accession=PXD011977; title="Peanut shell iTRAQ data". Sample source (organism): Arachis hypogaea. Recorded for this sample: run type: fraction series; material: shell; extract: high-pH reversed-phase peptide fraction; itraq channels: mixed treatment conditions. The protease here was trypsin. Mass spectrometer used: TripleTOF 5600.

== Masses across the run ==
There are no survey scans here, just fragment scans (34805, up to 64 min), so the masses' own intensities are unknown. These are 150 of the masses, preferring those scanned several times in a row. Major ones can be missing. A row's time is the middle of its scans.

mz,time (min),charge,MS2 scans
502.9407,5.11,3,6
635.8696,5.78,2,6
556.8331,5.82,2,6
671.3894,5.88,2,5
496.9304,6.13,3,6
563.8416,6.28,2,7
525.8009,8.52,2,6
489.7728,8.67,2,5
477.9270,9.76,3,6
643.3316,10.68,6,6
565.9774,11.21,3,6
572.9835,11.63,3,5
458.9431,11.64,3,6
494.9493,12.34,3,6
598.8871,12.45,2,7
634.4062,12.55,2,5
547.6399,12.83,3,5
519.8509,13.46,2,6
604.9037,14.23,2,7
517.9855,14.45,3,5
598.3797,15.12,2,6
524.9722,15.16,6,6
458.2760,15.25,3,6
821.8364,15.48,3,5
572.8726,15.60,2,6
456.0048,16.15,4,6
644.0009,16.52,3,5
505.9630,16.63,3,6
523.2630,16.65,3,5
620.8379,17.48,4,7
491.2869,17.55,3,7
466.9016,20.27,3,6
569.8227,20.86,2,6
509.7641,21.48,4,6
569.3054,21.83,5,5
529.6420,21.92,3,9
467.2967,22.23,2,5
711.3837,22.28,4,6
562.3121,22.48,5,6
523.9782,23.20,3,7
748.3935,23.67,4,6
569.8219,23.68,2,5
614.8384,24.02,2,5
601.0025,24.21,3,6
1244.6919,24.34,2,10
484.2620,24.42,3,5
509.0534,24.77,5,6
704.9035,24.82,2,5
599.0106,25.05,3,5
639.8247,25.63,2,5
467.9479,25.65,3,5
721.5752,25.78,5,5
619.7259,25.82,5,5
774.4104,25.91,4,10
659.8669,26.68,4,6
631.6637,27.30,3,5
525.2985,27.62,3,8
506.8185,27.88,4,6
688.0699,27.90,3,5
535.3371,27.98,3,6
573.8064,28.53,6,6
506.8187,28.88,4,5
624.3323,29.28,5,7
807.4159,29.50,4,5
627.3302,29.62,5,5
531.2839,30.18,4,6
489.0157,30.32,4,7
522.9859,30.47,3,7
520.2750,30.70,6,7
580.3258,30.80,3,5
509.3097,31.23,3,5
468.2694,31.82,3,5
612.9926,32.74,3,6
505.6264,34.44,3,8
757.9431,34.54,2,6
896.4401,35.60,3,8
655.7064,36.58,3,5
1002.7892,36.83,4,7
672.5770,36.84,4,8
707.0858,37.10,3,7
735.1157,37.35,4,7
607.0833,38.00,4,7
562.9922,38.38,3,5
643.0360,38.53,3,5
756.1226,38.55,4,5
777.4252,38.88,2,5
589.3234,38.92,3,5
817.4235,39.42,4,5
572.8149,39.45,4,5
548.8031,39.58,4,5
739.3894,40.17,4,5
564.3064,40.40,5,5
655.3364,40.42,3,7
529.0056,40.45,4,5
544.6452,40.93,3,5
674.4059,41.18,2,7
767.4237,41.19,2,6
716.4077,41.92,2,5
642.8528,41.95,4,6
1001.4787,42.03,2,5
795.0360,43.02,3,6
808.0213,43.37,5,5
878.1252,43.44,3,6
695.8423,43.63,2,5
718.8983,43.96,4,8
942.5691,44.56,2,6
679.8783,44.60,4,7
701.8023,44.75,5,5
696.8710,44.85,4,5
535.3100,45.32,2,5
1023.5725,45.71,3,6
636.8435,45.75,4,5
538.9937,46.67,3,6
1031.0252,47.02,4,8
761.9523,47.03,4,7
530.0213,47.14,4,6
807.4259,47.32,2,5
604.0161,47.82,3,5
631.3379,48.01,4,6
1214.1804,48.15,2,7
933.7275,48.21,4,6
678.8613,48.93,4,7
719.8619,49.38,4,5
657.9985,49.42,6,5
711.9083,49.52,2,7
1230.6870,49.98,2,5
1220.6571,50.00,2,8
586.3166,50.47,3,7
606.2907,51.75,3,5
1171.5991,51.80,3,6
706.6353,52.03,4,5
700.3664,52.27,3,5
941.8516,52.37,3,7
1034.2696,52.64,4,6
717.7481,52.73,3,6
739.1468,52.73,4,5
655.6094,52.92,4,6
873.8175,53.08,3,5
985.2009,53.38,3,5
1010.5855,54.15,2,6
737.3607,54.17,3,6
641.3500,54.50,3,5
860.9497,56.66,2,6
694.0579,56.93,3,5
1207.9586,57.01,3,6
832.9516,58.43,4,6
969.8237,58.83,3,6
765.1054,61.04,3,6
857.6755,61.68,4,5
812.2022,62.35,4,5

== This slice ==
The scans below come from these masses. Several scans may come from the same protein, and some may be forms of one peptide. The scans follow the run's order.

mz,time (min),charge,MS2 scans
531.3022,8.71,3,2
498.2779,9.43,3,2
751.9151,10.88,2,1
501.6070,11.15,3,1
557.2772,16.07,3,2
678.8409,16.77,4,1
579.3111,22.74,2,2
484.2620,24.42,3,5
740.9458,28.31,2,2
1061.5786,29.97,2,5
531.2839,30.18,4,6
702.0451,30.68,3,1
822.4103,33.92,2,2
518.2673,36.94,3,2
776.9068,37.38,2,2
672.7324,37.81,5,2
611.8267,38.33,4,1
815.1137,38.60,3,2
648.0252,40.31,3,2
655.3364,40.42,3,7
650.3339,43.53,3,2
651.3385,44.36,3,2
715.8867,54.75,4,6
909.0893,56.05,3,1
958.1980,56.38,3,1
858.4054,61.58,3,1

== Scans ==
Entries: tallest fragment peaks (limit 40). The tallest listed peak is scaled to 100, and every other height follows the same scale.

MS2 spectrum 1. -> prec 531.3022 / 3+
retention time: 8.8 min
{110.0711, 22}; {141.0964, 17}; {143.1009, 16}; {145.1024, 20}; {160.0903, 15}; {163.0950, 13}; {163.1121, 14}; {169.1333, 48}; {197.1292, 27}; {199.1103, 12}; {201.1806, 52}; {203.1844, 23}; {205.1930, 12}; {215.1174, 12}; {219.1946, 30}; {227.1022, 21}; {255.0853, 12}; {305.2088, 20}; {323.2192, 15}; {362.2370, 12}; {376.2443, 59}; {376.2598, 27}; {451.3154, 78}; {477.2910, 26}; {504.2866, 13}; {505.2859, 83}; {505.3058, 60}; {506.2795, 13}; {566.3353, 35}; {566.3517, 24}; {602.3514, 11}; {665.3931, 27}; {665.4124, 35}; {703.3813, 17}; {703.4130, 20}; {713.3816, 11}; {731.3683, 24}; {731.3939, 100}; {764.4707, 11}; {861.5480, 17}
Candidate: [iTRAQ8plex]-AEPEPVVDK[iTRAQ8plex] [very strong]
Protein: Uncharacterized protein (Ahy_A05g023646, A0A445D4P4)
Peaks accounted for: {"y1": 451.32, "y2": 566.35, "y3": 665.41, "y4": 764.47, "y5": 861.55, "b1": 376.24, "b2": 505.29, "b3": 602.35, "b4": 731.39, "b4-H2O": 713.38, "a2": 477.29, "internal PV-CO": 169.13, "internal PV": 197.13, "internal EP": 227.10}

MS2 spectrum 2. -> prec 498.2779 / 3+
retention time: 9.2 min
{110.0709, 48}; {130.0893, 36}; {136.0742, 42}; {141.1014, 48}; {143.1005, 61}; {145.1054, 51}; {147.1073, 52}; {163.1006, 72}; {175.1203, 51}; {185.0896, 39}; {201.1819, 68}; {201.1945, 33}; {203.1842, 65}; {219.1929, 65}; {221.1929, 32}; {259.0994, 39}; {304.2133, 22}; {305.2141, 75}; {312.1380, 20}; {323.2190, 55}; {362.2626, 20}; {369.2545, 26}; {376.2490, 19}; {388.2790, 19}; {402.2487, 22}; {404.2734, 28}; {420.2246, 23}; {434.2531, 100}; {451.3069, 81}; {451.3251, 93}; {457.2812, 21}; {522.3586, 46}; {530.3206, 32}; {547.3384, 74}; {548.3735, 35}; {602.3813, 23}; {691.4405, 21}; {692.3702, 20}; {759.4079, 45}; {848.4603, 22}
Candidate: [iTRAQ8plex]-EIPDPDAK[iTRAQ8plex] [moderate]
Protein: Calreticulin (Ahy_A09g044816, A0A445BKU9), if the peptide is right
Peaks accounted for: {"y1": 451.33, "y2": 522.36, "b1": 434.25, "b2": 547.34, "b4": 759.41, "cleaved tag": 305.21}

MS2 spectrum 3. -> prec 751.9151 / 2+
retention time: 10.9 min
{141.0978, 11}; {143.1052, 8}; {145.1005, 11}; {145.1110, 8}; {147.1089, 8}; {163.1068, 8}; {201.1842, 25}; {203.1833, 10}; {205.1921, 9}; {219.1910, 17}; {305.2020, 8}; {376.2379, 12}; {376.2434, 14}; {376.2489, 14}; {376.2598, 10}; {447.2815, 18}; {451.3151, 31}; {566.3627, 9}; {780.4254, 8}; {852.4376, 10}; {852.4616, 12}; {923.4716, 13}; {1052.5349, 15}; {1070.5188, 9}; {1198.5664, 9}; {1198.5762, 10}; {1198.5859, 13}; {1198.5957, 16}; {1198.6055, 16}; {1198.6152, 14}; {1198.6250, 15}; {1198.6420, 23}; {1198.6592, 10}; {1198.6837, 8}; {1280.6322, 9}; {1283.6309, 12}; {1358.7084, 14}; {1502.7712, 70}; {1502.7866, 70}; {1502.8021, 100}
Candidate: [iTRAQ8plex]-AAFEEAEK[iTRAQ8plex] [very strong]
Protein: Calreticulin (Ahy_A09g044816, A0A445BKU9)
Peaks accounted for: {"y1": 451.32, "y4": 780.43, "b1": 376.25, "b2": 447.28, "b5": 852.44, "b6": 923.47, "b7": 1052.53, "a3": 566.36}

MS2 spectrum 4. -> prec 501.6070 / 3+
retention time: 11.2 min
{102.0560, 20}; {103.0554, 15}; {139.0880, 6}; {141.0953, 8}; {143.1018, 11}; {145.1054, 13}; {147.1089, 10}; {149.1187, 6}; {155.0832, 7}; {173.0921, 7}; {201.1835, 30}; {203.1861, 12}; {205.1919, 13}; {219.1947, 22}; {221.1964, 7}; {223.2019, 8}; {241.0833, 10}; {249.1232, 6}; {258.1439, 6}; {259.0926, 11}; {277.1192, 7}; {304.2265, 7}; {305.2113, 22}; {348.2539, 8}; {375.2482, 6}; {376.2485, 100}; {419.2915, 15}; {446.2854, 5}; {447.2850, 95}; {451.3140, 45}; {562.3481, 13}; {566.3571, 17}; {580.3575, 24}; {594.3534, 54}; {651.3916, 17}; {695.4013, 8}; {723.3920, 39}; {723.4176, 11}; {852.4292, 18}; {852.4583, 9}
Same neutral mass as scan 3, in a different charge state and at about the same time. Recurring here: that scan's b1, b2, b5 and y1.
Candidate: [iTRAQ8plex]-AAFEEAEK[iTRAQ8plex] [very strong]
Protein: Calreticulin (Ahy_A09g044816, A0A445BKU9)
Peaks accounted for: {"y1": 451.31, "y2": 580.36, "y3": 651.39, "b1": 376.25, "b2": 447.29, "b3": 594.35, "b4": 723.39, "b5": 852.43, "y2-H2O": 562.35, "a1": 348.25, "a2": 419.29, "a3": 566.36, "a4": 695.40, "internal EE": 259.09, "cleaved tag": 305.21}

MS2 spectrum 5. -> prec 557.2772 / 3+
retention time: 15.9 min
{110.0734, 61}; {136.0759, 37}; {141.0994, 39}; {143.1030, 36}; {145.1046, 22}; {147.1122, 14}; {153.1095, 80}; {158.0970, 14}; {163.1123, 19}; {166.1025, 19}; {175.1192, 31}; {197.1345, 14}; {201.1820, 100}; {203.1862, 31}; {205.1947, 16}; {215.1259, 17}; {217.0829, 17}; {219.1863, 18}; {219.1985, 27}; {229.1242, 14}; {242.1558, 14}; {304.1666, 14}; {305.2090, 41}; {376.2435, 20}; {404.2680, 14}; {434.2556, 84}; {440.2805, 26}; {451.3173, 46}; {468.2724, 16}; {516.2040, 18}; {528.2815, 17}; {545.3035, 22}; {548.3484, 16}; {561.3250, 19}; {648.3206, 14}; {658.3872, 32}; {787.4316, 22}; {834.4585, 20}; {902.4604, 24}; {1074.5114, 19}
Candidate: [iTRAQ8plex]-YQGDN[Deamidated]ELQLER [very strong]
Protein: Tubulin beta chain (Ahy_A05g021967, A0A445CZ80)
Peaks accounted for: {"y1": 175.12, "y2": 304.17, "y4": 545.30, "y5": 658.39, "y6": 787.43, "y7": 902.46, "y9": 1074.51, "b1": 468.27, "y4-NH3": 528.28, "a1": 440.28, "immonium Y": 136.08}

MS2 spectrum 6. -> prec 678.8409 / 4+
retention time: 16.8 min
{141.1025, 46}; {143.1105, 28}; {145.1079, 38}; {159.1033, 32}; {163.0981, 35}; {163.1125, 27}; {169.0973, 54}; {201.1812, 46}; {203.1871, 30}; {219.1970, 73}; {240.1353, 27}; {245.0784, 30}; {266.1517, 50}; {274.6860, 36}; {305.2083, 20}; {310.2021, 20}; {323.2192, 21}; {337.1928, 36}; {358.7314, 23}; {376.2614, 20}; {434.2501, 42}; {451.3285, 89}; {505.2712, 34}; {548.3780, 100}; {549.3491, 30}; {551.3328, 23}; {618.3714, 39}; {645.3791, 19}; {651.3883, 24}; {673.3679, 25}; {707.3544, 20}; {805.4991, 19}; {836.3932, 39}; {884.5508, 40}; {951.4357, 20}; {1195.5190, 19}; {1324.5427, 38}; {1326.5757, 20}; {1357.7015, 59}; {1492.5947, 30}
Candidate: [iTRAQ8plex]-ESWEDEDEPAPAPAPAPAPK[iTRAQ8plex] [very strong]
Protein: Eukaryotic translation initiation factor 3 subunit J (Ahy_B05g074405, A0A444YYT7)
Peaks accounted for: {"y2": 548.38, "y2 2+": 274.69, "y3 2+": 310.20, "y4 2+": 358.73, "y6": 884.55, "b1": 434.25, "b3": 707.35, "b4": 836.39, "b5": 951.44, "b7": 1195.52, "b8": 1324.54, "internal PAPAPA": 505.27, "cleaved tag": 305.21}

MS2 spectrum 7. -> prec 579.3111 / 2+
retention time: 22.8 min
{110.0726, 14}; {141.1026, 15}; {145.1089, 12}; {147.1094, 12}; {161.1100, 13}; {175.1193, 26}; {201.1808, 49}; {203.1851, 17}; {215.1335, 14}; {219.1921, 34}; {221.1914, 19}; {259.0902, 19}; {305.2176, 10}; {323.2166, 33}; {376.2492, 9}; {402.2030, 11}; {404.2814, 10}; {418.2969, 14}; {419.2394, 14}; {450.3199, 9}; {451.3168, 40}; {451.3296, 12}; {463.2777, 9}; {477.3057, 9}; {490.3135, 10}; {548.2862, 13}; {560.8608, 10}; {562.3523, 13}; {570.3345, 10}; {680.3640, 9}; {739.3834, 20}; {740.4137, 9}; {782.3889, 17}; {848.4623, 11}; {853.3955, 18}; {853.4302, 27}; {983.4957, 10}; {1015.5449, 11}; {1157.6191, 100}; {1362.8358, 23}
Candidate: [iTRAQ8plex]-ASFELMR [strong]
Protein: Uncharacterized protein (Ahy_A04g018106, A0A445DCW0)
Peaks accounted for: {"y1": 175.12, "y3": 419.24, "y4": 548.29, "y6": 782.39, "b1": 376.25, "b2": 463.28, "b4": 739.38}

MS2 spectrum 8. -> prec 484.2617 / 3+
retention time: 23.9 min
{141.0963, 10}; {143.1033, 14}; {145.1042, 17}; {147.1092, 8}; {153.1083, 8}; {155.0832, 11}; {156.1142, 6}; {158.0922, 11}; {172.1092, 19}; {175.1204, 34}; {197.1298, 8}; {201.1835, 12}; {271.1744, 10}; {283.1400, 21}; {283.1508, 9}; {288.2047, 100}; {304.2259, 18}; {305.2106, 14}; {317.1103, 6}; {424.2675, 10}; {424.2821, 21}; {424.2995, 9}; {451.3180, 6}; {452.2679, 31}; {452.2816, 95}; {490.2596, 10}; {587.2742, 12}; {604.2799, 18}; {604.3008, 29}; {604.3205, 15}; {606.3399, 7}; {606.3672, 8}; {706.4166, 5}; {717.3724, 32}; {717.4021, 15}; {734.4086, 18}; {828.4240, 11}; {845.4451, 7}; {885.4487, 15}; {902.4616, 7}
Candidate: [iTRAQ8plex]-FPGQLNSDLR [very strong]
Protein: Tubulin beta chain (Ahy_A05g021967, A0A445CZ80)
Peaks accounted for: {"y1": 175.12, "y2": 288.20, "y4": 490.26, "y5": 604.30, "y6": 717.40, "y7": 845.45, "y8": 902.46, "b1": 452.28, "b3": 606.37, "b4": 734.41, "y1-NH3": 158.09, "y2-NH3": 271.17, "y5-NH3": 587.27, "y7-NH3": 828.42, "y8-NH3": 885.45, "a1": 424.28, "a4": 706.42, "internal PG": 155.08, "internal PGQ": 283.14, "internal NSD": 317.11, "cleaved tag": 305.21}

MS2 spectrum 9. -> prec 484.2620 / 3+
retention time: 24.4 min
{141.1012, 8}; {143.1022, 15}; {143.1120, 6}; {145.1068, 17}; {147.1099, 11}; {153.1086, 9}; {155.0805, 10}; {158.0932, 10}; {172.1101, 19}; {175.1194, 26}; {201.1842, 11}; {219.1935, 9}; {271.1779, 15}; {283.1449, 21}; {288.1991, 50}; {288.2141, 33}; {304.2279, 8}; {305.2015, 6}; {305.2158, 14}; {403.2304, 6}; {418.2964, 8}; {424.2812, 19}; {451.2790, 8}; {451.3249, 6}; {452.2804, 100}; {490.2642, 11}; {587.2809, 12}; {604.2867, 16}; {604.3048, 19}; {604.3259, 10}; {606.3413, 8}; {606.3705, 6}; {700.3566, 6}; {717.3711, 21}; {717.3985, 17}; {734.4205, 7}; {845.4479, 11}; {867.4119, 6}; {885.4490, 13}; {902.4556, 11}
Same precursor as scan 8. The peaks in common include scan 8's b4, y1, y2, y4, y5, y6, y7 and y8.
Candidate: [iTRAQ8plex]-FPGQLNSDLR [very strong]
Protein: Tubulin beta chain (Ahy_A05g021967, A0A445CZ80)
Peaks accounted for: {"y1": 175.12, "y2": 288.20, "y3": 403.23, "y4": 490.26, "y5": 604.30, "y6": 717.40, "y7": 845.45, "y8": 902.46, "b1": 452.28, "b4": 734.42, "y1-NH3": 158.09, "y2-NH3": 271.18, "y5-NH3": 587.28, "y6-NH3": 700.36, "y8-NH3": 885.45, "a1": 424.28, "internal PG": 155.08}

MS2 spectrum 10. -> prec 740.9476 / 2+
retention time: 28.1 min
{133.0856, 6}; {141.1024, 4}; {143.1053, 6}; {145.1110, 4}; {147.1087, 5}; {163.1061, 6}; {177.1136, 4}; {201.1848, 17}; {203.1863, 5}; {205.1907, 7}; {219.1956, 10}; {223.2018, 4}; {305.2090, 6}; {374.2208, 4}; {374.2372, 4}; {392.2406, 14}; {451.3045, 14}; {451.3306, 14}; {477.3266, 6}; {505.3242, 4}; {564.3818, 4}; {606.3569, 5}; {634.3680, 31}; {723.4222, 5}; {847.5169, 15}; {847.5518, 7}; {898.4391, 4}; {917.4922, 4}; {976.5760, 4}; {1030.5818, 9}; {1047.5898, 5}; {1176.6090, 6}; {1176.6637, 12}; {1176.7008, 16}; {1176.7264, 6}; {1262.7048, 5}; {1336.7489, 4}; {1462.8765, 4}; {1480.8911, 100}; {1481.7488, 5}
Candidate: [iTRAQ8plex]-SIEPWLK[iTRAQ8plex] [very strong]
Protein: Succinate dehydrogenase [ubiquinone] iron-sulfur subunit, mitochondrial (Ahy_B06g084911, A0A444YT04)
Peaks accounted for: {"y4": 847.52, "y5": 976.58, "b1": 392.24, "b2": 505.32, "b3": 634.37, "b5": 917.49, "b6": 1030.58, "a2": 477.33, "p": 1480.89, "cleaved tag": 305.21}

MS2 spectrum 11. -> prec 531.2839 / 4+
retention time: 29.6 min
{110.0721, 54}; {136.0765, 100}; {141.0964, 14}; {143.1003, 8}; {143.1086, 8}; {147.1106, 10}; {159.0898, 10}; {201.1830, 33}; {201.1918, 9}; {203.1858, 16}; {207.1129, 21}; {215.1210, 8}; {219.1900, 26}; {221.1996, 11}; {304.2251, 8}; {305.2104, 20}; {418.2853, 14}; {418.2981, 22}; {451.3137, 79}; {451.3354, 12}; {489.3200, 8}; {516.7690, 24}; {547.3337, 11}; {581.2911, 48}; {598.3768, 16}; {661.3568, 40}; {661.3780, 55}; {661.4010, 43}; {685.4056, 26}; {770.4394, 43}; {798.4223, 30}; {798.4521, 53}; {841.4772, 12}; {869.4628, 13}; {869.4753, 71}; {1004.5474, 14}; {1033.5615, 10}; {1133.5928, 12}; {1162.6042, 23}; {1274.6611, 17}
Candidate: [iTRAQ8plex]-LAGDHAYEIYSFK[iTRAQ8plex] [very strong]
Protein: Uncharacterized protein (Ahy_A05g023646, A0A445D4P4)
Peaks accounted for: {"y1": 451.31, "y2": 598.38, "y3": 685.41, "b1": 418.30, "b4": 661.38, "b5": 798.45, "b6": 869.48, "b7 2+": 516.77, "b8 2+": 581.29, "b9": 1274.66, "a5": 770.44, "a6": 841.48, "immonium H": 110.07, "immonium Y": 136.08, "cleaved tag": 305.21}

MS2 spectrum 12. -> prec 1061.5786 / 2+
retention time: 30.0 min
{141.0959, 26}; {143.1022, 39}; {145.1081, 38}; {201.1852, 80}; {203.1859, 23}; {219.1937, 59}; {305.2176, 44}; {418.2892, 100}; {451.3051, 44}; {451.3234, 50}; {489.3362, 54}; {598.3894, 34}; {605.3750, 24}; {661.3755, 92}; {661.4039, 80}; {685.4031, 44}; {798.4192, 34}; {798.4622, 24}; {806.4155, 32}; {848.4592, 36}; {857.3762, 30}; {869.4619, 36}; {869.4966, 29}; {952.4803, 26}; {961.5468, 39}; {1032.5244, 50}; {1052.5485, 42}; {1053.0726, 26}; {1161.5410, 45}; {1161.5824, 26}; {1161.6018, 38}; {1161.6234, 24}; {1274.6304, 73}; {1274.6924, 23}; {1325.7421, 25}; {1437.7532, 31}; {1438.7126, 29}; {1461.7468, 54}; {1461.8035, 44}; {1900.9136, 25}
Same neutral mass as scan 11, at another charge and at about the same time. Shared peaks include that scan's b1, b4, b6, y1, y2 and y3.
Candidate: [iTRAQ8plex]-LAGDHAYEIYSFK[iTRAQ8plex] [very strong]
Protein: Uncharacterized protein (Ahy_A05g023646, A0A445D4P4)
Peaks accounted for: {"y1": 451.32, "y2": 598.39, "y3": 685.40, "y5": 961.55, "y9": 1461.75, "b1": 418.29, "b2": 489.34, "b4": 661.38, "b6": 869.46, "b7": 1032.52, "b8": 1161.58, "b9": 1274.69, "b10": 1437.75, "p-H2O 2+": 1052.55, "p-NH3 2+": 1053.07}

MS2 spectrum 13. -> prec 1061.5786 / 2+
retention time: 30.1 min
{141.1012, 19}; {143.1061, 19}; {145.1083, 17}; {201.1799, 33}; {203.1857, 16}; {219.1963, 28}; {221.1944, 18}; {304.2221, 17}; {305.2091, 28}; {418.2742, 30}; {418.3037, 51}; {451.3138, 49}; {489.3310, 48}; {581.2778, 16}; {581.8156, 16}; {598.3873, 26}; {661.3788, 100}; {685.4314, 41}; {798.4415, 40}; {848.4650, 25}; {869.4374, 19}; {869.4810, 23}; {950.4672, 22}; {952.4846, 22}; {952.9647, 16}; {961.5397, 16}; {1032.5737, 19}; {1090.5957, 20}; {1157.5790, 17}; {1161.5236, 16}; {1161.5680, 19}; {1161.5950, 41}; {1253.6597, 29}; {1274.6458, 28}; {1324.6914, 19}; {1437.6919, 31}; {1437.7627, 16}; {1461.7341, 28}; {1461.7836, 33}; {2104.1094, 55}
The same precursor as scan 12 and at about the same time. Recurring here: that scan's b2, b4, b6, b8, y1 and y2.
Candidate: [iTRAQ8plex]-LAGDHAYEIYSFK[iTRAQ8plex] [very strong]
Protein: Uncharacterized protein (Ahy_A05g023646, A0A445D4P4)
Peaks accounted for: {"y1": 451.31, "y2": 598.39, "y3": 685.43, "y4": 848.47, "y6": 1090.60, "y7": 1253.66, "y8": 1324.69, "y9": 1461.78, "b1": 418.30, "b2": 489.33, "b4": 661.38, "b5": 798.44, "b6": 869.48, "b8": 1161.60, "b9": 1274.65, "cleaved tag": 305.21}

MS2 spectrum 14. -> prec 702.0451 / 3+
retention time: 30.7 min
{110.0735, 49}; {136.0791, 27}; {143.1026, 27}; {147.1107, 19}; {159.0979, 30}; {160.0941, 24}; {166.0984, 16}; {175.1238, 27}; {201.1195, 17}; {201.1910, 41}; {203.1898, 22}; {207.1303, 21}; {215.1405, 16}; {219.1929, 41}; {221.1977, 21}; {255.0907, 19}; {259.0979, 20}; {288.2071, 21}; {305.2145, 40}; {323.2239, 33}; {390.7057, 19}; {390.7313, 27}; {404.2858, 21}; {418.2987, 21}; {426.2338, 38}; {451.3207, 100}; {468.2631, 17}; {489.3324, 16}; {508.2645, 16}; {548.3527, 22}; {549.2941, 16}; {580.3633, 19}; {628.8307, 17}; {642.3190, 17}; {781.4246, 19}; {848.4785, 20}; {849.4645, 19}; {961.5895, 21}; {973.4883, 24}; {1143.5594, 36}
Compared with scan 12, this peptide measures about 18.03 Da lighter. Recurring here: that scan's b1, b2 and y1. Shifted by that mass: scan 12's b8 to 1143.56.
Candidate: [iTRAQ8plex]-LAGD[Dehydrated]HAYEIYSFK[iTRAQ8plex] [strong]
Protein: Uncharacterized protein (Ahy_A05g023646, A0A445D4P4)
Peaks accounted for: {"y1": 451.32, "y4": 848.48, "b1": 418.30, "b2": 489.33, "b6 2+": 426.23, "b8": 1143.56, "b9 2+": 628.83, "immonium H": 110.07, "cleaved tag": 305.21}

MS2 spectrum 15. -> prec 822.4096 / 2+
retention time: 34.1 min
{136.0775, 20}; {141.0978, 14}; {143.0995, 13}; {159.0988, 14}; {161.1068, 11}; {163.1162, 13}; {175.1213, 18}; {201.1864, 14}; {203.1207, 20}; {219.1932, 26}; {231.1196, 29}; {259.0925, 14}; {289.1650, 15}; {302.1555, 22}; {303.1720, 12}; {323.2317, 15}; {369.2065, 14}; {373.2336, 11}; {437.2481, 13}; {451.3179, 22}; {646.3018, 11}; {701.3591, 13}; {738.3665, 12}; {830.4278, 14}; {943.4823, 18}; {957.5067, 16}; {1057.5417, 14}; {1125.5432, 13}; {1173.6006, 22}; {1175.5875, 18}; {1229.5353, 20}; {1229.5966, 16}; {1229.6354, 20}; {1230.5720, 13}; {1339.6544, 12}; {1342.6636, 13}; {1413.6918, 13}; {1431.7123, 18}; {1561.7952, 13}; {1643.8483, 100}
Candidate: VMAIGDNIETYYVR [very strong]
Protein: Uncharacterized protein (Ahy_A05g023646, A0A445D4P4)
Peaks accounted for: {"y1": 175.12, "y3": 437.25, "y5": 701.36, "y7": 943.48, "y8": 1057.54, "y10": 1229.60, "y11": 1342.66, "y12": 1413.69, "b2": 231.12, "b3": 302.16, "a2": 203.12, "immonium Y": 136.08}

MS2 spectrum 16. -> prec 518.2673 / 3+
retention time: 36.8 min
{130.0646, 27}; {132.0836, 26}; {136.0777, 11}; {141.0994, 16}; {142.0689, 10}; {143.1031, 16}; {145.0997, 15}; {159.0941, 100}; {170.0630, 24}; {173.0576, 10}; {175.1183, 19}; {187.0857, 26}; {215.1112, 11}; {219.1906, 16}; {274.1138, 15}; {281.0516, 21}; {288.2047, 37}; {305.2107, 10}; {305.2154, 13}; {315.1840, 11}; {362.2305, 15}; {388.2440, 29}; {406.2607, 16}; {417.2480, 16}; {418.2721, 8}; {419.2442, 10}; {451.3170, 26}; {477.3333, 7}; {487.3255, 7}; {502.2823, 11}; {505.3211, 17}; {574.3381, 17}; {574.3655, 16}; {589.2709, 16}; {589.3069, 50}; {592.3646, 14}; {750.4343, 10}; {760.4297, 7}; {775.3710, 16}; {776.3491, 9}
Candidate: [iTRAQ8plex]-TVSWWGDEIR [very strong]
Protein: alpha-D-xyloside xylohydrolase (Ahy_A09g042023, A0A445BEJ6)
Peaks accounted for: {"y1": 175.12, "y2": 288.20, "y3": 417.25, "y6": 775.37, "b1": 406.26, "b2": 505.32, "b3": 592.36, "b2-H2O": 487.33, "b4-H2O": 760.43, "a2": 477.33, "immonium W": 159.09, "cleaved tag": 305.21}

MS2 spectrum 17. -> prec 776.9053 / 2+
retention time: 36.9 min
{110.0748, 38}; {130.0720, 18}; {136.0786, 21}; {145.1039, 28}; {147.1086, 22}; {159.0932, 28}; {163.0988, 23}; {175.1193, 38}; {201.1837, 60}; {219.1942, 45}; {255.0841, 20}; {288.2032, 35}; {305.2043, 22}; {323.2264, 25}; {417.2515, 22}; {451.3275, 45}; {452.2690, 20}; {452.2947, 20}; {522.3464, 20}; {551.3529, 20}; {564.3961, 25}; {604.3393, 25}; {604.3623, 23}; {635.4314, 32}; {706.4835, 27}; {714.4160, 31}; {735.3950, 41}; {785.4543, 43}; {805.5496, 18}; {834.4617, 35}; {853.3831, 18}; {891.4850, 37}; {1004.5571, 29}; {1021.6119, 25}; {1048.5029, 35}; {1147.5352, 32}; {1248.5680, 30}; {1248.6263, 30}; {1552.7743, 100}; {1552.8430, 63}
Same neutral mass as scan 16, at another charge and at about the same time. The peaks in common include scan 16's y1, y2 and y3.
Candidate: [iTRAQ8plex]-TVSWWGDEIR [strong]
Protein: alpha-D-xyloside xylohydrolase (Ahy_A09g042023, A0A445BEJ6)
Peaks accounted for: {"y1": 175.12, "y2": 288.20, "y3": 417.25, "y8": 1048.50, "y9": 1147.54, "immonium W": 159.09}

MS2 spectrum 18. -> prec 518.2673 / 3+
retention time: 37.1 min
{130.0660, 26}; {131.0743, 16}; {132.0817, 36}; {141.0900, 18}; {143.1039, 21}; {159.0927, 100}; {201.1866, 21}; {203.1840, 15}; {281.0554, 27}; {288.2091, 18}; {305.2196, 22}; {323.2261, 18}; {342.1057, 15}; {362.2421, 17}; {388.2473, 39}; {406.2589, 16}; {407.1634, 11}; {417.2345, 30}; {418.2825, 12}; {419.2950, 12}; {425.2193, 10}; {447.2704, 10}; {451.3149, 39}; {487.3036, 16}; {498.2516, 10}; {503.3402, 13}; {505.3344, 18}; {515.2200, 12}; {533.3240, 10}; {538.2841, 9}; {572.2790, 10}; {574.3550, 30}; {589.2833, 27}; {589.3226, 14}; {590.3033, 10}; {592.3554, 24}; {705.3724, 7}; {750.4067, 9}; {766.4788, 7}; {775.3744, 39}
Same precursor as scan 16 and at about the same time. Shared peaks include scan 16's b1, b3 and y6.
Candidate: [iTRAQ8plex]-TVSWWGDEIR [very strong]
Protein: alpha-D-xyloside xylohydrolase (Ahy_A09g042023, A0A445BEJ6)
Peaks accounted for: {"y5": 589.28, "y6": 775.37, "b1": 406.26, "b2": 505.33, "b3": 592.36, "b3-H2O": 574.36, "immonium W": 159.09}

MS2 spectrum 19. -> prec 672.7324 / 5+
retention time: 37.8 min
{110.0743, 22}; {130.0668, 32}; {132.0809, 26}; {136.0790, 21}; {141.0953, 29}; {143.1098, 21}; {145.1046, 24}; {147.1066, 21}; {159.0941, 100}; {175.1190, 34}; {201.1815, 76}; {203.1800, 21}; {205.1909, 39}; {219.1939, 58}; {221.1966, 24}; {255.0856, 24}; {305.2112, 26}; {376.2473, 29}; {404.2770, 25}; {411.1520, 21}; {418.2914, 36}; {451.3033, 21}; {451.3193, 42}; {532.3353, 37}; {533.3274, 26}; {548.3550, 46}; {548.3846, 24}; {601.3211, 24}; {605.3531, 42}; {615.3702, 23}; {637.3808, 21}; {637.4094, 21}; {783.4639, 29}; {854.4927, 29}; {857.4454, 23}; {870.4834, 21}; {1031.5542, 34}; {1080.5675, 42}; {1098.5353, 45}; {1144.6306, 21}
Candidate: no reliable match

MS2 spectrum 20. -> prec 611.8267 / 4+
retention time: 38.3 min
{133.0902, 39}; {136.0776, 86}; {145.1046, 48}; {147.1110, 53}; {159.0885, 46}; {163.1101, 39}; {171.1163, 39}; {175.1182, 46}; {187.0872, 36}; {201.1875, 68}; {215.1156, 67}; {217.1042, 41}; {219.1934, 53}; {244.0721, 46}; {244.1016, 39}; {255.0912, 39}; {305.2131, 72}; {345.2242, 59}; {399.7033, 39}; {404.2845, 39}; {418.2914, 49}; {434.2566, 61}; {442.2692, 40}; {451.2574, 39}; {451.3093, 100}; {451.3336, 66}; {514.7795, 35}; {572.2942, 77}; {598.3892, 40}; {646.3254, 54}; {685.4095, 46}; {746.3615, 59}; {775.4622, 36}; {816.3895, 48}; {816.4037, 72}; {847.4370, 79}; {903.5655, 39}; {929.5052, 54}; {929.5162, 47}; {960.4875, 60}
Candidate: [iTRAQ8plex]-HSETGIVDQVLLTTNADGLR at M+1 [moderate]; [iTRAQ8plex]-HSETGIVDQ[Deamidated]VLLTTNADGLR [very weak]
The 1 Da shift has two readings: isotope or deamidation.
Protein: DNA-directed RNA polymerase subunit beta (Ahy_A10g051073, A0A445BBG2), if the peptide is right
Peaks accounted for, taking the likeliest candidate: {"y1": 175.12, "y3": 345.22, "y8": 847.44, "b1": 442.27, "b5": 816.40, "b6": 929.51, "b7 2+": 514.78, "b8 2+": 572.29, "b5-H2O 2+": 399.70, "cleaved tag": 305.21}

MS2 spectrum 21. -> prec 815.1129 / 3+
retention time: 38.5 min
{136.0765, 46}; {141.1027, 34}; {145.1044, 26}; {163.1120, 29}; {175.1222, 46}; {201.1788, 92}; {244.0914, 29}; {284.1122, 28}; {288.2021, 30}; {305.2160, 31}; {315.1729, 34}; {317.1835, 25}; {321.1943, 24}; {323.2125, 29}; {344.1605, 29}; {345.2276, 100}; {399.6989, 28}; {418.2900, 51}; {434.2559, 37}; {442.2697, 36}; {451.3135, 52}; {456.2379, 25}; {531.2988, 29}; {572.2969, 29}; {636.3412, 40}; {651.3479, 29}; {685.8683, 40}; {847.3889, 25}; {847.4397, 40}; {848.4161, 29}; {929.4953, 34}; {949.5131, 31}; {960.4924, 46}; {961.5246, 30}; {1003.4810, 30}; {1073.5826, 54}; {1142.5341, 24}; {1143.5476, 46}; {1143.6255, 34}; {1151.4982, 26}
Candidate: [iTRAQ8plex]-HSETGIVDQVLLTTNADGLR [very strong]
Protein: DNA-directed RNA polymerase subunit beta (Ahy_A10g051073, A0A445BBG2)
Peaks accounted for: {"y1": 175.12, "y2": 288.20, "y3": 345.23, "y5": 531.30, "y8": 847.44, "y9": 960.49, "y10": 1073.58, "b1": 442.27, "b6": 929.50, "b8 2+": 572.30, "b9 2+": 636.34, "b10 2+": 685.87, "y18-NH3 2+": 949.51, "b5-H2O 2+": 399.70, "internal ADG": 244.09}

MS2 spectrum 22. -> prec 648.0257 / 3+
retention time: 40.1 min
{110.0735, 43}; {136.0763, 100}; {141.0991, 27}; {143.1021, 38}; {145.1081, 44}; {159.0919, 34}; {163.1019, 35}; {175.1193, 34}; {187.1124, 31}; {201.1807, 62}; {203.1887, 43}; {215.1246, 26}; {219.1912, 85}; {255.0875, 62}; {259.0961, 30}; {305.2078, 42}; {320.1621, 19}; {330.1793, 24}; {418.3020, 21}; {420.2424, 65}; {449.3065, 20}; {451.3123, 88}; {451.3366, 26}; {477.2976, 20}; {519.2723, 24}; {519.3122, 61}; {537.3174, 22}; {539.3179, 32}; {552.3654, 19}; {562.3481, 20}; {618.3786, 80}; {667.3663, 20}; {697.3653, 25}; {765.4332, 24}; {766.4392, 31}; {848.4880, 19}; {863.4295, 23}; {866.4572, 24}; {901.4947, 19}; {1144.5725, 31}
Candidate: [iTRAQ8plex]-DVVFTYDVTFK[iTRAQ8plex] [moderate]
Protein: Transmembrane 9 superfamily member (Ahy_B09g095194, A0A444XD67), if the peptide is right
Peaks accounted for: {"y1": 451.31, "b1": 420.24, "b2": 519.31, "b3": 618.38, "b4": 765.43, "b7": 1144.57, "b5-H2O": 848.49, "immonium Y": 136.08}

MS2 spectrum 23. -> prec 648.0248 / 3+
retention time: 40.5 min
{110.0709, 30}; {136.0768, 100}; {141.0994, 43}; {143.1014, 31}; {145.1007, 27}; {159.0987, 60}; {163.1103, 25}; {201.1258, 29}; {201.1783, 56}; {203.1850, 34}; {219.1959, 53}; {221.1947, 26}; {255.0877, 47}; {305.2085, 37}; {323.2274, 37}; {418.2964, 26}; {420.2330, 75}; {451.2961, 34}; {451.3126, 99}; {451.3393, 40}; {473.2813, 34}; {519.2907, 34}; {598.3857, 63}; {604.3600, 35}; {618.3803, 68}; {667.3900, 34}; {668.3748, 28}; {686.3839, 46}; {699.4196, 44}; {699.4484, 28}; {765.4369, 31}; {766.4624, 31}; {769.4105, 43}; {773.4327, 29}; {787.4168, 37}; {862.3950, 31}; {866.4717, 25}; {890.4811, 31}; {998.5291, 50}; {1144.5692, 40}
Candidate: [iTRAQ8plex]-DVVFTYDVTFK[iTRAQ8plex] [strong]
Protein: Transmembrane 9 superfamily member (Ahy_B09g095194, A0A444XD67)
Peaks accounted for: {"y1": 451.31, "y2": 598.39, "y3": 699.42, "b1": 420.23, "b3": 618.38, "b4": 765.44, "b5": 866.47, "b7": 1144.57, "immonium Y": 136.08, "cleaved tag": 305.21}

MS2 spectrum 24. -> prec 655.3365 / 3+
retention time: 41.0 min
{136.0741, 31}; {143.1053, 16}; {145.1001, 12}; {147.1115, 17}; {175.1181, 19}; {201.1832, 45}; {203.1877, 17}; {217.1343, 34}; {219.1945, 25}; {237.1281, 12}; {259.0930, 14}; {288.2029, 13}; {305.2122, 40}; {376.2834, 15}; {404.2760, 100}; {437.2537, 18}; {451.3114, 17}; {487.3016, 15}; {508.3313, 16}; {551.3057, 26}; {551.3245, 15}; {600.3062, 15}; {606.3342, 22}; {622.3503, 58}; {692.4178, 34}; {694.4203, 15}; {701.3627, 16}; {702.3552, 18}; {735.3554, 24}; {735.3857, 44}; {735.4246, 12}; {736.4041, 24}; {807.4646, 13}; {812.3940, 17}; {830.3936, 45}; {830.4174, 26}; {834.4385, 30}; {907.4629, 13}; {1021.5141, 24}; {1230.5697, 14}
Compared with scan 15, the neutral mass is about 320.18 Da heavier. Shared peaks include that scan's y1, y3 and y5. Moved by the same mass: that scan's b3 to 622.35.
Candidate: [iTRAQ8plex]-VM[Oxidation]AIGDNIETYYVR [very strong]
Protein: Uncharacterized protein (Ahy_A05g023646, A0A445D4P4)
Peaks accounted for: {"y1": 175.12, "y3": 437.25, "y4": 600.31, "y5": 701.36, "y6": 830.39, "b1": 404.28, "b2": 551.32, "b3": 622.35, "b4": 735.42, "b6": 907.46, "b7": 1021.51, "y6-H2O": 812.39, "a1": 376.28, "immonium Y": 136.07, "cleaved tag": 305.21}

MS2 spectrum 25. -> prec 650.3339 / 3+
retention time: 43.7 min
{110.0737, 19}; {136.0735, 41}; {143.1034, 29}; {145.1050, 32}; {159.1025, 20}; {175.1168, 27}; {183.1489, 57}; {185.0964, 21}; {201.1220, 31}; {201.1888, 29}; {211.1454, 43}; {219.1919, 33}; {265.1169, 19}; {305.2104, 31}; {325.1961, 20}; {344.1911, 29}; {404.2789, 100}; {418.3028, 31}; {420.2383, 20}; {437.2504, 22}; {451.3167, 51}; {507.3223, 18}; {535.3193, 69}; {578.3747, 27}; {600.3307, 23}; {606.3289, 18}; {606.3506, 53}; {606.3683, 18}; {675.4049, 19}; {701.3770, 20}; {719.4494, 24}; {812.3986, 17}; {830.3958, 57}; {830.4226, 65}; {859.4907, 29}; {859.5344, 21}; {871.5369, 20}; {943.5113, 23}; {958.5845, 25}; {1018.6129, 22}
Candidate: [iTRAQ8plex]-VMAIGDNIETYYVR at M+1 [weak]; [iTRAQ8plex]-VMAIGDN[Deamidated]IETYYVR [very weak]
The 1 Da shift has two readings: isotope or deamidation.
Protein: Uncharacterized protein (Ahy_A05g023646, A0A445D4P4)
Peaks accounted for, taking the likeliest candidate: {"y1": 175.12, "y3": 437.25, "y6": 830.40, "b1": 404.28, "b2": 535.32, "b3": 606.35, "b4": 719.45, "y6-H2O": 812.40, "a2": 507.32, "a3": 578.37, "immonium Y": 136.07, "cleaved tag": 305.21}

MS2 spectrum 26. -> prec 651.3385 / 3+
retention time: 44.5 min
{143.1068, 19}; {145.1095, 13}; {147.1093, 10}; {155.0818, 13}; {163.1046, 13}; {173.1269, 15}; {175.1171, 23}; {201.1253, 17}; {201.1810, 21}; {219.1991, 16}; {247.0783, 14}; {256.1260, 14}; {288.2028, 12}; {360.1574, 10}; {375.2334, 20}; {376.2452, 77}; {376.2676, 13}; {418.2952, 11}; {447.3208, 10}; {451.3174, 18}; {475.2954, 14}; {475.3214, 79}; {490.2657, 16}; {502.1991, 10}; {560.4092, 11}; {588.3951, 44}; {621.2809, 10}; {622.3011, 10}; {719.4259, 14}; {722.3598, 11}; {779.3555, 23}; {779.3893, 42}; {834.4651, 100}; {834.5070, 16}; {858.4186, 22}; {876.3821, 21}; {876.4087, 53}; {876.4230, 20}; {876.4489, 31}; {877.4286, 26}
Candidate: [iTRAQ8plex]-AVLMDLEPGTMDSIR [moderate]; [iTRAQ8plex]-AVLMDLEPGTMDSLR [very weak]
Leucine and isoleucine cannot be told apart here.
Protein: a variant or close relative of Tubulin beta chain (Ahy_A05g021967, A0A445CZ80)
Peaks accounted for, taking the likeliest candidate: {"y1": 175.12, "y2": 288.20, "y3": 375.23, "y4": 490.27, "y6": 722.36, "y8": 876.42, "b1": 376.25, "b2": 475.32, "b3": 588.40, "b5": 834.47, "y8-H2O": 858.42, "a2": 447.32, "a3": 560.41, "internal PG": 155.08, "internal PGT": 256.13, "internal LMD": 360.16, "internal PGTMD": 502.20}

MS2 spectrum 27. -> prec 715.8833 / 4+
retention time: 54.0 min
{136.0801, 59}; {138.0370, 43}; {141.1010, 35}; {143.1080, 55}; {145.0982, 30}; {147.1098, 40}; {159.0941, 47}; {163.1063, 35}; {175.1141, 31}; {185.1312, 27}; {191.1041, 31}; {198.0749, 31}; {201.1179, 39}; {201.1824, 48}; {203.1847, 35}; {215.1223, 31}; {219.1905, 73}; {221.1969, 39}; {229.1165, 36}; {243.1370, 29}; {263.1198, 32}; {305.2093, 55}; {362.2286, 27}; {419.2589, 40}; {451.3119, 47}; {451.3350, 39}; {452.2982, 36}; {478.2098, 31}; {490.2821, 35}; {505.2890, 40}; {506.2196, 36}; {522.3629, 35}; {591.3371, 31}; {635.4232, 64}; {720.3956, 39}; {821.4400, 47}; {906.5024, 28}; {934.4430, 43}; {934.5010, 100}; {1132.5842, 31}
Candidate: [iTRAQ8plex]-EASQTLESILVSGDQDFVIAK[iTRAQ8plex] at M+2 [weak]; [iTRAQ8plex]-EASQTLESILVSGDQ[Deamidated]DFVIAK[iTRAQ8plex] at M+1 [very weak]
The 1 Da shift has two readings: isotope or deamidation.
Protein: a variant or close relative of protein-disulfide reductase (Ahy_B03g062769, A0A444ZVS4), if the peptide is right
Peaks accounted for, taking the likeliest candidate: {"y1": 451.31, "y2": 522.36, "b2": 505.29, "b4": 720.40, "b5": 821.44, "b6": 934.50, "b8-H2O": 1132.58}

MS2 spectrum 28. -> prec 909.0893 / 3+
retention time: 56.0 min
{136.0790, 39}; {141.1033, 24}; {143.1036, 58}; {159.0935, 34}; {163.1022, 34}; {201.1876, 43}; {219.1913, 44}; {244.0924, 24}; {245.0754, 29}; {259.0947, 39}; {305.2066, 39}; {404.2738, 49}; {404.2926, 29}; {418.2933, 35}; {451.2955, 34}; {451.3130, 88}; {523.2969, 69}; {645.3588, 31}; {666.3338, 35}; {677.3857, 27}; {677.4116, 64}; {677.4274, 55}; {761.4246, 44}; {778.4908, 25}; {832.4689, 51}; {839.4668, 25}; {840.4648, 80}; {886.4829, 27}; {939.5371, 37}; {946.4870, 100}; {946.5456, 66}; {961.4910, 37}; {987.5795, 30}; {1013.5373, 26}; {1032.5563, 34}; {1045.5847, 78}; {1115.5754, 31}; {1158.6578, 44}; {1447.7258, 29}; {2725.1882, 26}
Candidate: no confident match

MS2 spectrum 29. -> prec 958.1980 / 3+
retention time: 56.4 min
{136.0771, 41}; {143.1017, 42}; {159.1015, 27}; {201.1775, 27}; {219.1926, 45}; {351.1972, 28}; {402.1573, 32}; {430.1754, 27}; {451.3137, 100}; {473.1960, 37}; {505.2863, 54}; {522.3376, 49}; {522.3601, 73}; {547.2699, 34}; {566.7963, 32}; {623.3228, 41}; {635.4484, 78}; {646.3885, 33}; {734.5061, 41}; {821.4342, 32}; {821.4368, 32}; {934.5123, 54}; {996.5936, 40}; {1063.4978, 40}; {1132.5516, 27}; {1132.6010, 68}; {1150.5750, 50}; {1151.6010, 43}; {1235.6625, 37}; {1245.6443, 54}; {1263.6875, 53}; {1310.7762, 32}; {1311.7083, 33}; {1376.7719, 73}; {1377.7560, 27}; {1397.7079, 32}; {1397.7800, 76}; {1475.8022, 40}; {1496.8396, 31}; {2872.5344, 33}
Candidate: [iTRAQ8plex]-EASQTLESILVSGEQDFVIAK[iTRAQ8plex] [very strong]
Protein: protein-disulfide reductase (Ahy_B03g062769, A0A444ZVS4)
Peaks accounted for: {"y1": 451.31, "y2": 522.36, "y3": 635.45, "y4": 734.51, "y6": 996.59, "y10": 1397.78, "y11": 1496.84, "b2": 505.29, "b5": 821.43, "b6": 934.51, "b8": 1150.58, "b9": 1263.69, "b10": 1376.77, "b11": 1475.80, "b8-H2O": 1132.60, "b9-H2O": 1245.64}

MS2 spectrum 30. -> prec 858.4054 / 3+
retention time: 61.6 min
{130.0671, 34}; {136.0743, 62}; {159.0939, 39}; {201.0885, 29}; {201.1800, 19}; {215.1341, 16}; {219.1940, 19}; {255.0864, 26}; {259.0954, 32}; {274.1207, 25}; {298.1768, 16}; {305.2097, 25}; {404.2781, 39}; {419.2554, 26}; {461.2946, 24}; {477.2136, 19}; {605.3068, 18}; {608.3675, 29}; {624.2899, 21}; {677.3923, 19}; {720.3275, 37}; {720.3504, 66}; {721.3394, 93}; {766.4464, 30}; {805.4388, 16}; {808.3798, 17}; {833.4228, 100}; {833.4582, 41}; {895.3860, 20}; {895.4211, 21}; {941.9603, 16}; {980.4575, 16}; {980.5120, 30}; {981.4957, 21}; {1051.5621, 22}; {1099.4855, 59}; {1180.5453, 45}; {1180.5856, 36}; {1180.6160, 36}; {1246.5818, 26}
Candidate: [iTRAQ8plex]-NADDIFAEFFGFSSPFGGMGR [very strong]
Protein: J domain-containing protein (Ahy_A08g039856, A0A445BXJ2)
Peaks accounted for: {"y6": 624.29, "y7": 721.34, "y8": 808.38, "y9": 895.42, "y11": 1099.49, "y12": 1246.58, "b1": 419.26, "b4": 720.35, "b5": 833.42, "b6": 980.51, "b8": 1180.59, "a5": 805.44}

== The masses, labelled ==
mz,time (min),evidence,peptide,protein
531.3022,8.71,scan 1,[iTRAQ8plex]-AEPEPVVDK[iTRAQ8plex],Uncharacterized protein (A0A445D4P4)
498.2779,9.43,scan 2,[iTRAQ8plex]-EIPDPDAK[iTRAQ8plex] (uncertain),"Calreticulin (A0A445BKU9), if the peptide is right"
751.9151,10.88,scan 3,[iTRAQ8plex]-AAFEEAEK[iTRAQ8plex],Calreticulin (A0A445BKU9)
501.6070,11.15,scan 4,[iTRAQ8plex]-AAFEEAEK[iTRAQ8plex],Calreticulin (A0A445BKU9)
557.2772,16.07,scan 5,[iTRAQ8plex]-YQGDN[Deamidated]ELQLER,Tubulin beta chain (A0A445CZ80)
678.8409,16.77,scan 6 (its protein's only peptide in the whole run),[iTRAQ8plex]-ESWEDEDEPAPAPAPAPAPK[iTRAQ8plex],Eukaryotic translation initiation factor 3 subunit J (A0A444YYT7) (rests on one peptide)
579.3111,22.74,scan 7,[iTRAQ8plex]-ASFELMR,Uncharacterized protein (A0A445DCW0)
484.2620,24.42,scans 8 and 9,[iTRAQ8plex]-FPGQLNSDLR,Tubulin beta chain (A0A445CZ80)
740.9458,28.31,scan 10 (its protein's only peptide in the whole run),[iTRAQ8plex]-SIEPWLK[iTRAQ8plex],"Succinate dehydrogenase [ubiquinone] iron-sulfur subunit, mitochondrial (A0A444YT04) (rests on one peptide)"
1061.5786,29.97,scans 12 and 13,[iTRAQ8plex]-LAGDHAYEIYSFK[iTRAQ8plex],Uncharacterized protein (A0A445D4P4)
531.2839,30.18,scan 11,[iTRAQ8plex]-LAGDHAYEIYSFK[iTRAQ8plex],Uncharacterized protein (A0A445D4P4)
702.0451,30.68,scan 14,[iTRAQ8plex]-LAGD[Dehydrated]HAYEIYSFK[iTRAQ8plex],Uncharacterized protein (A0A445D4P4)
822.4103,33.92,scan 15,VMAIGDNIETYYVR,Uncharacterized protein (A0A445D4P4)
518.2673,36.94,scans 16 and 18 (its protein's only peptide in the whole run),[iTRAQ8plex]-TVSWWGDEIR,alpha-D-xyloside xylohydrolase (A0A445BEJ6) (rests on one peptide)
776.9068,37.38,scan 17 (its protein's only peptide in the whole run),[iTRAQ8plex]-TVSWWGDEIR,alpha-D-xyloside xylohydrolase (A0A445BEJ6) (rests on one peptide)
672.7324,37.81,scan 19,unknown,-
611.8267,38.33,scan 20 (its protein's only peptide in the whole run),[iTRAQ8plex]-HSETGIVDQVLLTTNADGLR at M+1 (uncertain),"DNA-directed RNA polymerase subunit beta (A0A445BBG2), if the peptide is right (rests on one peptide)"
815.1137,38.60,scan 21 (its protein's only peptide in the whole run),[iTRAQ8plex]-HSETGIVDQVLLTTNADGLR,DNA-directed RNA polymerase subunit beta (A0A445BBG2) (rests on one peptide)
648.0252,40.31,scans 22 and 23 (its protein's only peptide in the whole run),[iTRAQ8plex]-DVVFTYDVTFK[iTRAQ8plex],Transmembrane 9 superfamily member (A0A444XD67) (rests on one peptide)
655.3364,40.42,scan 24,[iTRAQ8plex]-VM[Oxidation]AIGDNIETYYVR,Uncharacterized protein (A0A445D4P4)
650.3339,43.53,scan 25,[iTRAQ8plex]-VMAIGDNIETYYVR at M+1 (uncertain),Uncharacterized protein (A0A445D4P4)
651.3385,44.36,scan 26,[iTRAQ8plex]-AVLMDLEPGTMDSIR (I or L uncertain),a variant or close relative of Tubulin beta chain (A0A445CZ80)
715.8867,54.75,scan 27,[iTRAQ8plex]-EASQTLESILVSGDQDFVIAK[iTRAQ8plex] at M+2 (uncertain),"a variant or close relative of protein-disulfide reductase (A0A444ZVS4), if the peptide is right"
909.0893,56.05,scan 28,unknown,-
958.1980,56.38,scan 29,[iTRAQ8plex]-EASQTLESILVSGEQDFVIAK[iTRAQ8plex],protein-disulfide reductase (A0A444ZVS4)
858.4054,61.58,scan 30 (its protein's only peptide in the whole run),[iTRAQ8plex]-NADDIFAEFFGFSSPFGGMGR,J domain-containing protein (A0A445BXJ2) (rests on one peptide)

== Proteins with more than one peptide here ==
- Scans 1, 11, 12, 13, 14, 15, 24 and 25: 3 peptides of Uncharacterized protein (Ahy_A05g023646, A0A445D4P4). These scans cover residues 25-33, 143-155 and 179-192 of its 210 residues.
- Scans 5, 8, 9 and 26: 3 peptides of Tubulin beta chain (Ahy_A05g021967, A0A445CZ80) or of its close relatives.